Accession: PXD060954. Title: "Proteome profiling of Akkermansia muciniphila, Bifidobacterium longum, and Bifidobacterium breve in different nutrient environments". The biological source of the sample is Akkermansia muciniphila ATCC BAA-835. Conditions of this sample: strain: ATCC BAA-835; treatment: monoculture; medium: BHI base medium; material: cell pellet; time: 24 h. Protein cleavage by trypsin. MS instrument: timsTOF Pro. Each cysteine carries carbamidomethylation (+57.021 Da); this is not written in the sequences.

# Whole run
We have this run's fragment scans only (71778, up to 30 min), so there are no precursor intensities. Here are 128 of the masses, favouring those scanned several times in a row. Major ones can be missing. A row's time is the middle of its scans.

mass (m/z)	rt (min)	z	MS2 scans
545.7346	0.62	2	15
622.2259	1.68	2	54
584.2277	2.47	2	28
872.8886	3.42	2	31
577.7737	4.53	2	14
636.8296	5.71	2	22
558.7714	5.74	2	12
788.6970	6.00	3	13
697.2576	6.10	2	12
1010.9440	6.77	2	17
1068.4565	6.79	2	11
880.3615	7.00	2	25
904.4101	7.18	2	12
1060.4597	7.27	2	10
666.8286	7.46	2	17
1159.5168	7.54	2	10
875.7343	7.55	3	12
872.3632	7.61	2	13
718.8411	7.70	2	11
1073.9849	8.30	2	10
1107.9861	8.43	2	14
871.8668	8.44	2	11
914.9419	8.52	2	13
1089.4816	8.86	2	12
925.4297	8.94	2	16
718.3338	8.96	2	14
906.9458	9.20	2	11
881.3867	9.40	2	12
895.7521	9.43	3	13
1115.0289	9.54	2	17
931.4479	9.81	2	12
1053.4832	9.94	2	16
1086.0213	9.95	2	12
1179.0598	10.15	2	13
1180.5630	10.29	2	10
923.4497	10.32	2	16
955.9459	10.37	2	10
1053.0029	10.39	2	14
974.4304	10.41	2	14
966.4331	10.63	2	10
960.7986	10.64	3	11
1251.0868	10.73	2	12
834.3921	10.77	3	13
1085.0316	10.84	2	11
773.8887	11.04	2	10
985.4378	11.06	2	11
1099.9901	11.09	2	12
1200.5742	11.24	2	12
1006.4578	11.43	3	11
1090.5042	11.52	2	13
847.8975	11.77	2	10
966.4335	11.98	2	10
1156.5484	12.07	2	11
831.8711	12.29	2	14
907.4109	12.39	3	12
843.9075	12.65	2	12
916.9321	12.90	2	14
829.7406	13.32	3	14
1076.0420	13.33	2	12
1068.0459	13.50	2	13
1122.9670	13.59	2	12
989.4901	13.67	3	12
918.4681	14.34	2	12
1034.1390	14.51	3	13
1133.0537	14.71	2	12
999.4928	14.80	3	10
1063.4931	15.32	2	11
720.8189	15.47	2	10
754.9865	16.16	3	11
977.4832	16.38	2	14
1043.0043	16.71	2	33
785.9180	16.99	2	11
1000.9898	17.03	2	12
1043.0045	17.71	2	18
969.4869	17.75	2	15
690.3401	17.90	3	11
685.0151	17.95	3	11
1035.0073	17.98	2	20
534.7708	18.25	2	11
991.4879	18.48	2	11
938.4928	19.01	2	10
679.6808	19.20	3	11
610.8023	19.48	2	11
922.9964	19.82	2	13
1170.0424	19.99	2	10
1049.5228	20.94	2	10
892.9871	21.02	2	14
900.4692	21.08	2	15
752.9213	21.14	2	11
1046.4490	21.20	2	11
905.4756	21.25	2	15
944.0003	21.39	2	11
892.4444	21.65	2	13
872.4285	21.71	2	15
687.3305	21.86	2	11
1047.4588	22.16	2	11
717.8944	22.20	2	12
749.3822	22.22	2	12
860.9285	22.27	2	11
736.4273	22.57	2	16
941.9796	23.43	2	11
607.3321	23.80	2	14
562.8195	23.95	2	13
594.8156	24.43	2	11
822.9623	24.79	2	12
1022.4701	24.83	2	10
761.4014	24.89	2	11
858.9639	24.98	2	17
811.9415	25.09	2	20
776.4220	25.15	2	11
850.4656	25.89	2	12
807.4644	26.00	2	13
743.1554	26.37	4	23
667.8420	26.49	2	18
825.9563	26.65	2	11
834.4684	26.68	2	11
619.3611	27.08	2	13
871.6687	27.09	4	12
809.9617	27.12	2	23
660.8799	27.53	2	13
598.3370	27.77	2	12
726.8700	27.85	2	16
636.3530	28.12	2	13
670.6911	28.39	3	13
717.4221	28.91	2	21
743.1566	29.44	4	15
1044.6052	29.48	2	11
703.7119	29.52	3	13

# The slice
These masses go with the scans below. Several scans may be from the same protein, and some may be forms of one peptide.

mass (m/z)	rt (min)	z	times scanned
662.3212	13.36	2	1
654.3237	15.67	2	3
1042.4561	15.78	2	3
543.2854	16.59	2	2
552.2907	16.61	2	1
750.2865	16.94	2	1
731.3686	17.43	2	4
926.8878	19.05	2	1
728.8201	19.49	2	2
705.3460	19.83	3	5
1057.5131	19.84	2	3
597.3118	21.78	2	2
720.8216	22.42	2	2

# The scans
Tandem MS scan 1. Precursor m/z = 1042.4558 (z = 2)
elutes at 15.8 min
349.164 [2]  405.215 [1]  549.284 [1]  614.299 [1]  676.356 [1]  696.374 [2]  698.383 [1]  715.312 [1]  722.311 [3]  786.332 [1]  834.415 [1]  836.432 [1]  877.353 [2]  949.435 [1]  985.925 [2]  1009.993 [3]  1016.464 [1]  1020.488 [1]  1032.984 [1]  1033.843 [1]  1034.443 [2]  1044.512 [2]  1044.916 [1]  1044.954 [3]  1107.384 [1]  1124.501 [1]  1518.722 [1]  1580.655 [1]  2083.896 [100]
Ions assigned: 676.356 is y(6); 834.415 is y(8) +GT; 949.435 is y(9) +D; 1020.488 is y(10) +A; 2083.896 is precursor
Call: NGGLYHCFDADGTLVDSDK
Confidence: 0.60
Not ruled out: another sequence or form - 0.40
Protein: N-acylglucosamine 2-epimerase (Amuc_1947, B2UNP4), if the peptide is right

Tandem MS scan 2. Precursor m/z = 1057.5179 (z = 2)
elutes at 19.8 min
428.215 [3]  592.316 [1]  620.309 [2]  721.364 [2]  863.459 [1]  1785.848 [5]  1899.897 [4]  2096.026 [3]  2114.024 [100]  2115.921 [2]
Ions assigned: 863.459 is y(7); 1785.848 is y(16); 1899.897 is y(17) +N; 620.309 is b(6); 721.364 is b(7) +T; 592.316 is a(6); 2114.024 is precursor
Call: TLNPGHTTEGGWFVLEEAR
Confidence: 0.90
Protein: N-acylglucosamine 2-epimerase (Amuc_1947, B2UNP4)

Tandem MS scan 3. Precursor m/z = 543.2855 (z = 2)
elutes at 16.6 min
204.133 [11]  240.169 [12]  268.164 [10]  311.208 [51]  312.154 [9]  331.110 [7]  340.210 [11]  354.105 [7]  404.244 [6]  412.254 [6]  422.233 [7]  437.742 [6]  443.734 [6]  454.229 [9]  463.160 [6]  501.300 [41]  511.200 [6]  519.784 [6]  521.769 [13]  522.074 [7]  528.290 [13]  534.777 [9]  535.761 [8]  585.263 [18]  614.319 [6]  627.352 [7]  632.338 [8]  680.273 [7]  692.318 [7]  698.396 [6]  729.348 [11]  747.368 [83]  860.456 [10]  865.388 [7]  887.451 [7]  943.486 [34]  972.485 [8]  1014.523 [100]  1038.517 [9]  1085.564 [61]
Ions assigned: 204.133 is y(2) +GK; 404.244 is y(4) +SL; 501.300 is y(5) +P; 632.338 is y(6) +M; 747.368 is y(7) +D; 860.456 is y(8) +L; 943.486 is y(9) +T[-18.0106]; 1014.523 is y(10) +A; 454.229 is b(5); 585.263 is b(6) +M; 614.319 is y(6)-H2O; 729.348 is y(7)-H2O; 534.777 is precursor-NH3(2+); 1085.564 is precursor; 268.164 is internal AT[-18.0106]L; 312.154 is internal T[-18.0106]LD
Call: AAT[-18.0106]LDMPSLGK
Confidence: 0.90
Protein: N-acylglucosamine 2-epimerase (Amuc_1947, B2UNP4)

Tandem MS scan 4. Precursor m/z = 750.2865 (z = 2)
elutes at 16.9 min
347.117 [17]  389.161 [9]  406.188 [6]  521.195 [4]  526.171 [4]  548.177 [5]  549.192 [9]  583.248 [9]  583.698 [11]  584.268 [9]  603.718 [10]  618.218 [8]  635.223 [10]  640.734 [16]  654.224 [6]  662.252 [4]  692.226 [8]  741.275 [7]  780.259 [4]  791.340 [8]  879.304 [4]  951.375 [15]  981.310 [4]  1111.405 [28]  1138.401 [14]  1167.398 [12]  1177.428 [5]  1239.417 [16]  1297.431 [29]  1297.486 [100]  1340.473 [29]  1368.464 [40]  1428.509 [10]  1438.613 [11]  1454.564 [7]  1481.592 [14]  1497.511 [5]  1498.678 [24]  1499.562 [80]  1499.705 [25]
Ions assigned: 583.248 is y(5); 791.340 is y(7) +AH; 951.375 is y(8) +C; 1111.405 is y(9) +C; 1297.486 is y(10) +W; 1428.509 is y(11) +M; 389.161 is b(3) +AMW; 549.192 is b(4) +C; 780.259 is b(6) +CA; 1297.431 is b(10); 1368.464 is b(11) +A; 521.195 is a(4); 1340.473 is a(11); 741.275 is precursor-H2O(2+); 1499.562 is precursor; 347.117 is internal WC
Call: AMWCCAHYCGAI
Confidence: 0.99
Protein: N-acylglucosamine 2-epimerase (Amuc_1947, B2UNP4)

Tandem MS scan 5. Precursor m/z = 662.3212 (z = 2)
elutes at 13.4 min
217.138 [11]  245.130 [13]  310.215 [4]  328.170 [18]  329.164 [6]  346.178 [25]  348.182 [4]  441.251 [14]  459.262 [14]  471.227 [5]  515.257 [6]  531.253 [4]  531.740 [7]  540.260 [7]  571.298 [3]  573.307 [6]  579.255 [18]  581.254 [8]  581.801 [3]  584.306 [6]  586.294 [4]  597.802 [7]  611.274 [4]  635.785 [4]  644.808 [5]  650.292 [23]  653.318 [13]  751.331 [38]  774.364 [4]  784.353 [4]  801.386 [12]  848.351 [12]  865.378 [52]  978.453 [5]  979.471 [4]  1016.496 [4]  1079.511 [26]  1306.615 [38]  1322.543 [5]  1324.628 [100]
Ions assigned: 579.255 is y(4); 650.292 is y(5) +A; 751.331 is y(6) +T; 865.378 is y(7) +N; 978.453 is y(8) +L; 1079.511 is y(9) +T; 540.260 is y(9)(2+); 245.130 is b(2) +MI; 346.178 is b(3) +T; 459.262 is b(4) +L; 573.307 is b(5) +N; 515.257 is y(4)-CH4SO; 586.294 is y(5)-CH4SO; 801.386 is y(7)-CH4SO; 848.351 is y(7)-NH3; 531.253 is y(9)-H2O(2+); 531.740 is y(9)-NH3(2+); 328.170 is b(3)-H2O; 441.251 is b(4)-H2O; 217.138 is a(2); 653.318 is precursor-H2O(2+)
Call: MITLNTAQEM[+15.9949]R
Confidence: 0.99
Protein: N-acylglucosamine 2-epimerase (Amuc_1947, B2UNP4)

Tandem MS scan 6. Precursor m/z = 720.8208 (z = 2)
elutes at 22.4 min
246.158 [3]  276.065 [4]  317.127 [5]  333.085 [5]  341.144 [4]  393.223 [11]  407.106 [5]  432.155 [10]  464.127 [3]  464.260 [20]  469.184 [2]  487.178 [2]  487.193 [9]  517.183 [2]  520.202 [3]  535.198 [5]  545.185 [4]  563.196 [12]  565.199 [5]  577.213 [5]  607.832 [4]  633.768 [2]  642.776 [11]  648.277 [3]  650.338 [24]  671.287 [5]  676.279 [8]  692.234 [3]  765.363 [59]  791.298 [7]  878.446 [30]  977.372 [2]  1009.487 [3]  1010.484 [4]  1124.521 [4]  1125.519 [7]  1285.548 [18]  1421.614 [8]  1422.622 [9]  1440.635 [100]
Ions assigned: 246.158 is y(2) +AR; 393.223 is y(3) +F; 464.260 is y(4) +A; 650.338 is y(5) +W; 765.363 is y(6) +D; 878.446 is y(7) +I; 1009.487 is y(8) +M; 1124.521 is y(9) +D; 642.776 is y(10)(2+) +C; 671.287 is y(11)(2+) +G; 317.127 is b(3) +VGC; 432.155 is b(4) +D; 563.196 is b(5) +M; 676.279 is b(6) +I; 791.298 is b(7) +D; 977.372 is b(8) +W; 633.768 is y(10)-H2O(2+); 545.185 is b(5)-H2O; 535.198 is a(5); 1440.635 is precursor; 276.065 is internal CD; 333.085 is internal GCD; 407.106 is internal CDM; 464.127 is internal GCDM; 1010.484 is y(8) isotope
Call: VGCDMIDWAFAR
Confidence: 0.99
Protein: N-acylglucosamine 2-epimerase (Amuc_1947, B2UNP4)

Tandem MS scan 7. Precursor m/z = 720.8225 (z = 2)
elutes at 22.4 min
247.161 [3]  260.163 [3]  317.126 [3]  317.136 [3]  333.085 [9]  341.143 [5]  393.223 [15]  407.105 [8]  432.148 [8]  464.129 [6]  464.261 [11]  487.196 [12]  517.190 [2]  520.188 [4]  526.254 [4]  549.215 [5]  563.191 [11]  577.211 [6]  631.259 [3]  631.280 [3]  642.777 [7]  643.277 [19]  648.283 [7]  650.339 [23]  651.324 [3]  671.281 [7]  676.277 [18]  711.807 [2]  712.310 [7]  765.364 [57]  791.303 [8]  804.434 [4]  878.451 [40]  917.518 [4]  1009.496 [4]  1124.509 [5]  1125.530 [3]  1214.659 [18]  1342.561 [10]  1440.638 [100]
The same precursor as scan 6 and at about the same time. Shared peaks include that scan's y(4), y(5), y(6), y(7), y(8), y(9), y(10)(2+) and y(11)(2+).
Ions assigned: 393.223 is y(3) +FAR; 464.261 is y(4) +A; 650.339 is y(5) +W; 765.364 is y(6) +D; 878.451 is y(7) +I; 1009.496 is y(8) +M; 1124.509 is y(9) +D; 642.777 is y(10)(2+) +C; 671.281 is y(11)(2+) +G; 317.126 is b(3) +VGC; 432.148 is b(4) +D; 563.191 is b(5) +M; 676.277 is b(6) +I; 791.303 is b(7) +D; 648.283 is a(6); 711.807 is precursor-H2O(2+); 712.310 is precursor-NH3(2+); 1440.638 is precursor; 333.085 is internal GCD; 407.105 is internal CDM; 520.188 is internal CDMI
Call: VGCDMIDWAFAR
Confidence: 0.99
Protein: N-acylglucosamine 2-epimerase (Amuc_1947, B2UNP4)

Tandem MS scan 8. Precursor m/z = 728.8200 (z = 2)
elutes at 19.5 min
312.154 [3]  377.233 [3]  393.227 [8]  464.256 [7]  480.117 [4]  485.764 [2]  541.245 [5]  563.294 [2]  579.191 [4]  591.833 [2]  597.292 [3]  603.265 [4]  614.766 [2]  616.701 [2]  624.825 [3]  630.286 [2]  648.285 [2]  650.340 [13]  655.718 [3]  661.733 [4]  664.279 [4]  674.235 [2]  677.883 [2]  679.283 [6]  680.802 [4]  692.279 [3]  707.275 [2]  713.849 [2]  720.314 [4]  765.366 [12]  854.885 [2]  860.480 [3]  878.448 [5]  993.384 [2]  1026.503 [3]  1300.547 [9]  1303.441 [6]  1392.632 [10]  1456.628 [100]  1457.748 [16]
Against scan 7, the neutral mass is about 16.00 Da heavier. The peaks in common include that scan's y(3), y(4), y(5), y(6) and y(7). Shifted by that mass, divided by the ion's charge: that scan's b(5) to 579.191, b(6) to 692.279, y(11)(2+) to 679.283.
Ions assigned: 393.227 is y(3) +FAR; 464.256 is y(4) +A; 650.340 is y(5) +W; 765.366 is y(6) +D; 878.448 is y(7) +I; 1300.547 is y(10) +CDM[+15.9949]; 679.283 is y(11)(2+) +G; 579.191 is b(5); 692.279 is b(6) +I; 993.384 is b(8) +DW; 664.279 is a(6); 720.314 is precursor-NH3(2+); 1456.628 is precursor
Call: VGCDM[+15.9949]IDWAFAR
Confidence: 0.99
Protein: N-acylglucosamine 2-epimerase (Amuc_1947, B2UNP4)

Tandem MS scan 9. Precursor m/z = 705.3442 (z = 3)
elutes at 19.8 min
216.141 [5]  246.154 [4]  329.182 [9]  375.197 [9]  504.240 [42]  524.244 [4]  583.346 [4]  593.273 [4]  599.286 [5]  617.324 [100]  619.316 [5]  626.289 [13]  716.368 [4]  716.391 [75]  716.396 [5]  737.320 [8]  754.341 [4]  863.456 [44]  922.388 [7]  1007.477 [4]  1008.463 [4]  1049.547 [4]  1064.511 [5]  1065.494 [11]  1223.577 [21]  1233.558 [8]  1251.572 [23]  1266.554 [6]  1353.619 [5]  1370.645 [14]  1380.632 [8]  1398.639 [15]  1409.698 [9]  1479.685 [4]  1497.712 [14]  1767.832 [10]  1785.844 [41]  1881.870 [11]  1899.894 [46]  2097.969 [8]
The same neutral mass as scan 2, at another charge and at about the same time. Shared peaks include that scan's y(7), y(16) and y(17).
Ions assigned: 246.154 is y(2) +AR; 375.197 is y(3) +E; 504.240 is y(4) +E; 617.324 is y(5) +L; 716.396 is y(6) +V; 863.456 is y(7) +F; 1049.547 is y(8) +W; 1785.844 is y(16); 1899.894 is y(17) +N; 329.182 is b(3) +TLN; 1008.463 is b(10); 1065.494 is b(11) +G; 1251.572 is b(12) +W; 626.289 is b(12)(2+); 1398.639 is b(13) +F; 1497.712 is b(14) +V; 1767.832 is y(16)-H2O; 1881.870 is y(17)-H2O; 524.244 is b(11)-H2O(2+); 1233.558 is b(12)-H2O; 1380.632 is b(13)-H2O; 1479.685 is b(14)-H2O; 1223.577 is a(12); 1370.645 is a(13)
Call: TLNPGHTTEGGWFVLEEAR
Confidence: 0.99
Protein: N-acylglucosamine 2-epimerase (Amuc_1947, B2UNP4)

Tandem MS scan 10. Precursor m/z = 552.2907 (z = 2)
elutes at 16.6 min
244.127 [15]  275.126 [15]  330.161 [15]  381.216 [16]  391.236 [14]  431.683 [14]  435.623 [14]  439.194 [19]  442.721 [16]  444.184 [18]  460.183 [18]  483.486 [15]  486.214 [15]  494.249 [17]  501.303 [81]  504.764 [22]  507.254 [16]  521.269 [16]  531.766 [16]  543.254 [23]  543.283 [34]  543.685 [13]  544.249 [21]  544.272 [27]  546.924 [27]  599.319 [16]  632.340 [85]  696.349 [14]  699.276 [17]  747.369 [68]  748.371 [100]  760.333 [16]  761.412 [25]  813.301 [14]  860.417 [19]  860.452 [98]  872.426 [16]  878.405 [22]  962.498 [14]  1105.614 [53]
Relative to scan 3, this peptide measures about 18.01 Da heavier. Shared peaks include that scan's y(5), y(6), y(7) and y(8).
Ions assigned: 501.303 is y(5); 632.340 is y(6) +M; 747.369 is y(7) +D; 860.452 is y(8) +L; 244.127 is b(3) +AAT; 543.283 is precursor-H2O(2+)
Call: AATLDMPSLGK
Confidence: 0.90
Protein: N-acylglucosamine 2-epimerase (Amuc_1947, B2UNP4)

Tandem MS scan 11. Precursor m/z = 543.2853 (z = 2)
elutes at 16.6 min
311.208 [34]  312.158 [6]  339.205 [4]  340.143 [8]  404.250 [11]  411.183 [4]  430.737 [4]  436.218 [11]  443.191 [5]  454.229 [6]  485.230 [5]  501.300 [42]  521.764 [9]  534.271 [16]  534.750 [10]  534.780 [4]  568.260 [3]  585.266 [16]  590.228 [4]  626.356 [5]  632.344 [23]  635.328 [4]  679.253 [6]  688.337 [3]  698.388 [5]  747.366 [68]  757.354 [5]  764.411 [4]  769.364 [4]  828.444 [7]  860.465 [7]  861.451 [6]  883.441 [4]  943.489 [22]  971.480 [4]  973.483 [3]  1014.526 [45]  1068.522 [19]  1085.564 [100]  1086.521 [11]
Same precursor as scan 3 and at about the same time. The peaks in common include scan 3's b(6), y(4), y(5), y(6), y(7), y(8), y(9) and y(10).
Ions assigned: 404.250 is y(4); 501.300 is y(5) +P; 632.344 is y(6) +M; 747.366 is y(7) +D; 860.465 is y(8) +L; 430.737 is y(8)(2+); 943.489 is y(9) +T[-18.0106]; 1014.526 is y(10) +A; 339.205 is b(4); 454.229 is b(5) +D; 585.266 is b(6) +M; 769.364 is b(8) +PS; 436.218 is b(5)-H2O; 311.208 is a(4); 534.780 is precursor-NH3(2+); 1085.564 is precursor; 312.158 is internal T[-18.0106]LD
Call: AAT[-18.0106]LDMPSLGK
Confidence: 0.90
Protein: N-acylglucosamine 2-epimerase (Amuc_1947, B2UNP4)

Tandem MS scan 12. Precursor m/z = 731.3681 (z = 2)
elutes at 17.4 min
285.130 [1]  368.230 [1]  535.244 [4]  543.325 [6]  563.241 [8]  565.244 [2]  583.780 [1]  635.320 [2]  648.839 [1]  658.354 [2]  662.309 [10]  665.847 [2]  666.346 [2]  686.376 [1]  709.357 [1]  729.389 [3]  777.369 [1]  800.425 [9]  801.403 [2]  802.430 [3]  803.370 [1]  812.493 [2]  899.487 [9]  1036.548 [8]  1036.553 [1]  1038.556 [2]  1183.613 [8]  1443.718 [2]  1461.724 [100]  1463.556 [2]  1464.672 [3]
Ions assigned: 543.325 is y(5); 658.354 is y(6) +D; 729.389 is y(7) +A; 800.425 is y(8) +A; 899.487 is y(9) +V; 1036.553 is y(10) +H; 1183.613 is y(11) +F; 665.847 is y(12)(2+) +F; 563.241 is b(4); 662.309 is b(5) +V; 368.230 is y(3)-NH3; 535.244 is a(4); 1461.724 is precursor; 666.346 is y(12)(2+) isotope
Call: MFFHVAADGTPIR
Confidence: 0.99
Protein: N-acylglucosamine 2-epimerase (Amuc_1947, B2UNP4)

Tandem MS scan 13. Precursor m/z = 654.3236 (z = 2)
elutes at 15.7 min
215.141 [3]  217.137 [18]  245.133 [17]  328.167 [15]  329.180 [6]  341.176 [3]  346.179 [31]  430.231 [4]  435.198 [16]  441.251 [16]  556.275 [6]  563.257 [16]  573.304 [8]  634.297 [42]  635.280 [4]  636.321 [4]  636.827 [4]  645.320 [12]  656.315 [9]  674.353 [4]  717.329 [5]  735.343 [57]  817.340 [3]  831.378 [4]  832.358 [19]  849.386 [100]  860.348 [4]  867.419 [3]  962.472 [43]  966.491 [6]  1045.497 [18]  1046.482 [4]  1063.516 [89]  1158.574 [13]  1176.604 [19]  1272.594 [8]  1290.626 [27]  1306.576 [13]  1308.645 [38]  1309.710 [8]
Compared with scan 5, the neutral mass is about 16.00 Da lighter. Recurring here: that scan's b(2), b(3) and b(5). Shifted by that mass: scan 5's y(4) to 563.257, y(5) to 634.297, y(6) to 735.343, y(7) to 849.386, y(8) to 962.472.
Ions assigned: 435.198 is y(3) +EMR; 563.257 is y(4) +Q; 634.297 is y(5) +A; 735.343 is y(6) +T; 849.386 is y(7) +N; 962.472 is y(8) +L; 1063.516 is y(9) +T; 1176.604 is y(10) +I; 245.133 is b(2) +MI; 346.179 is b(3) +T; 573.304 is b(5) +LN; 674.353 is b(6) +T; 717.329 is y(6)-H2O; 831.378 is y(7)-H2O; 832.358 is y(7)-NH3; 1045.497 is y(9)-H2O; 1046.482 is y(9)-NH3; 328.167 is b(3)-H2O; 441.251 is b(4)-H2O; 556.275 is b(5)-NH3; 217.137 is a(2); 645.320 is precursor-H2O(2+); 329.180 is internal TLN; 430.231 is internal TLNT
Call: MITLNTAQEMR
Confidence: 0.99
Protein: N-acylglucosamine 2-epimerase (Amuc_1947, B2UNP4)

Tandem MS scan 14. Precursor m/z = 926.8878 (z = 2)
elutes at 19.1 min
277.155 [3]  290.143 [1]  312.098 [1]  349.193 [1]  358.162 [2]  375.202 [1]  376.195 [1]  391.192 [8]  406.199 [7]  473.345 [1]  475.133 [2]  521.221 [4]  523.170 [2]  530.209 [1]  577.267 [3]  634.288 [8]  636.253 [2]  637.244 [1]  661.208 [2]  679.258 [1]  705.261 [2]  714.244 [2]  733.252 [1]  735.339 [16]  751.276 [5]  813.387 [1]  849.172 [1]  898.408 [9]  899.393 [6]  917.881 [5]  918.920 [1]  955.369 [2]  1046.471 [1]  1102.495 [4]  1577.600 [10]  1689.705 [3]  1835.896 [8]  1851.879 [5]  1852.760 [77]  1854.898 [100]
Ions assigned: 290.143 is y(2) +DR; 391.192 is y(3) +T; 577.267 is y(4) +W; 634.288 is y(5) +G; 735.339 is y(6) +T; 898.408 is y(7) +Y; 1102.495 is y(9) +GF; 1689.705 is y(14); 277.155 is b(2) +YL; 406.199 is b(3) +E; 521.221 is b(4) +D; 636.253 is b(5) +D; 751.276 is b(6) +D; 955.369 is b(8) +GF; 917.881 is precursor-H2O(2+); 1852.760 is precursor; 358.162 is internal LED; 475.133 is internal EDDD
Call: YLEDDDGFYTGWTDR
Confidence: 0.99
Protein: N-acylglucosamine 2-epimerase (Amuc_1947, B2UNP4)

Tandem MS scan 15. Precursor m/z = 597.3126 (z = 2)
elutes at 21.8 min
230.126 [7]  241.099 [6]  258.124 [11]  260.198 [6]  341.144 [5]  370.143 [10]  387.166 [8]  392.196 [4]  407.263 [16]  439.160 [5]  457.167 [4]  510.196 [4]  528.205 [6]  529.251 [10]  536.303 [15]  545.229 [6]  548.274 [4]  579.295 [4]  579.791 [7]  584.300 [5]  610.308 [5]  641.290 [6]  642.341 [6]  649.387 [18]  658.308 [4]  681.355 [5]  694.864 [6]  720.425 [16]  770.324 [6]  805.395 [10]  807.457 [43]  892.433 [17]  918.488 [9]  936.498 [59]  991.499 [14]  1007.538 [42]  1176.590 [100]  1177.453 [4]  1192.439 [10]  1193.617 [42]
Ions assigned: 260.198 is y(2) +LK; 407.263 is y(3) +F; 536.303 is y(4) +E; 649.387 is y(5) +L; 720.425 is y(6) +A; 807.457 is y(7) +S; 936.498 is y(8) +E; 1007.538 is y(9) +A; 258.124 is b(2) +WA; 387.166 is b(3) +E; 545.229 is b(5) +SA; 658.308 is b(6) +L; 918.488 is y(8)-H2O; 230.126 is a(2); 1193.617 is precursor
Call: WAESALEFLK
Confidence: 0.99
Protein: N-acylglucosamine 2-epimerase (Amuc_1947, B2UNP4)
Apparently also in the isolation window: LTADGIGAVVSYIHMGGK [z=3] - 392.196 is y(4); 529.251 is y(5); 805.395 is y(7); 892.433 is y(8); 991.499 is y(9)

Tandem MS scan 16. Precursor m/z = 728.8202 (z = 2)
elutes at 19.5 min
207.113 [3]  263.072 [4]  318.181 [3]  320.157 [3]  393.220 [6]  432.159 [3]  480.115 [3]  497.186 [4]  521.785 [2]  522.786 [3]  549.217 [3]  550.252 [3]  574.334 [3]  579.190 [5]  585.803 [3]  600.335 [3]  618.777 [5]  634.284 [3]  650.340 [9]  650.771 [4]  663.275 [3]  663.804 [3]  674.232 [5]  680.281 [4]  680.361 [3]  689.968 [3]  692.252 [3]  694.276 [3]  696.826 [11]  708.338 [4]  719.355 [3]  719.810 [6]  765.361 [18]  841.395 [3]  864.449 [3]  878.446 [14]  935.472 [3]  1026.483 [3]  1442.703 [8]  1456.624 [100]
The same precursor as scan 8 and at about the same time. Shared peaks include scan 8's b(5), y(3), y(5), y(6) and y(7).
Ions assigned: 393.220 is y(3) +FAR; 650.340 is y(5) +WA; 765.361 is y(6) +D; 878.446 is y(7) +I; 650.771 is y(10)(2+) +CDM[+15.9949]; 432.159 is b(4); 579.190 is b(5) +M[+15.9949]; 618.777 is y(10)-CH4SO(2+); 719.810 is precursor-H2O(2+); 1456.624 is precursor; 480.115 is internal GCDM[+15.9949]
Call: VGCDM[+15.9949]IDWAFAR
Confidence: 0.99
Protein: N-acylglucosamine 2-epimerase (Amuc_1947, B2UNP4)

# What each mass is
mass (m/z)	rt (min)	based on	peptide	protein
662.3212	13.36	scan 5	MITLNTAQEM[+15.9949]R	N-acylglucosamine 2-epimerase (B2UNP4)
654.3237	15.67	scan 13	MITLNTAQEMR	N-acylglucosamine 2-epimerase (B2UNP4)
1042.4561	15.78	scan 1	NGGLYHCFDADGTLVDSDK (uncertain)	N-acylglucosamine 2-epimerase (B2UNP4), if the peptide is right
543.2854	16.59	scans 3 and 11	AAT[-18.0106]LDMPSLGK	N-acylglucosamine 2-epimerase (B2UNP4)
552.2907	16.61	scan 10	AATLDMPSLGK	N-acylglucosamine 2-epimerase (B2UNP4)
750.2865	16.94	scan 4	AMWCCAHYCGAI	N-acylglucosamine 2-epimerase (B2UNP4)
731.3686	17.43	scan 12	MFFHVAADGTPIR	N-acylglucosamine 2-epimerase (B2UNP4)
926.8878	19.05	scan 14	YLEDDDGFYTGWTDR	N-acylglucosamine 2-epimerase (B2UNP4)
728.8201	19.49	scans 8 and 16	VGCDM[+15.9949]IDWAFAR	N-acylglucosamine 2-epimerase (B2UNP4)
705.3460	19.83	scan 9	TLNPGHTTEGGWFVLEEAR	N-acylglucosamine 2-epimerase (B2UNP4)
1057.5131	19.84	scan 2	TLNPGHTTEGGWFVLEEAR	N-acylglucosamine 2-epimerase (B2UNP4)
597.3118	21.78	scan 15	WAESALEFLK	N-acylglucosamine 2-epimerase (B2UNP4)
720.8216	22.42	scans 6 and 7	VGCDMIDWAFAR	N-acylglucosamine 2-epimerase (B2UNP4)

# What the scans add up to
- Scans 2, 3, 4, 5, 6, 7, 8, 9, 10, 11, 12, 13, 14, 15 and 16: 8 peptides of N-acylglucosamine 2-epimerase (Amuc_1947, B2UNP4). These scans cover residues 2-12, 81-90, 101-113, 178-188, 190-204, 239-257, 268-279 and 382-393 of its 393 residues. Scan 1 may belong here too.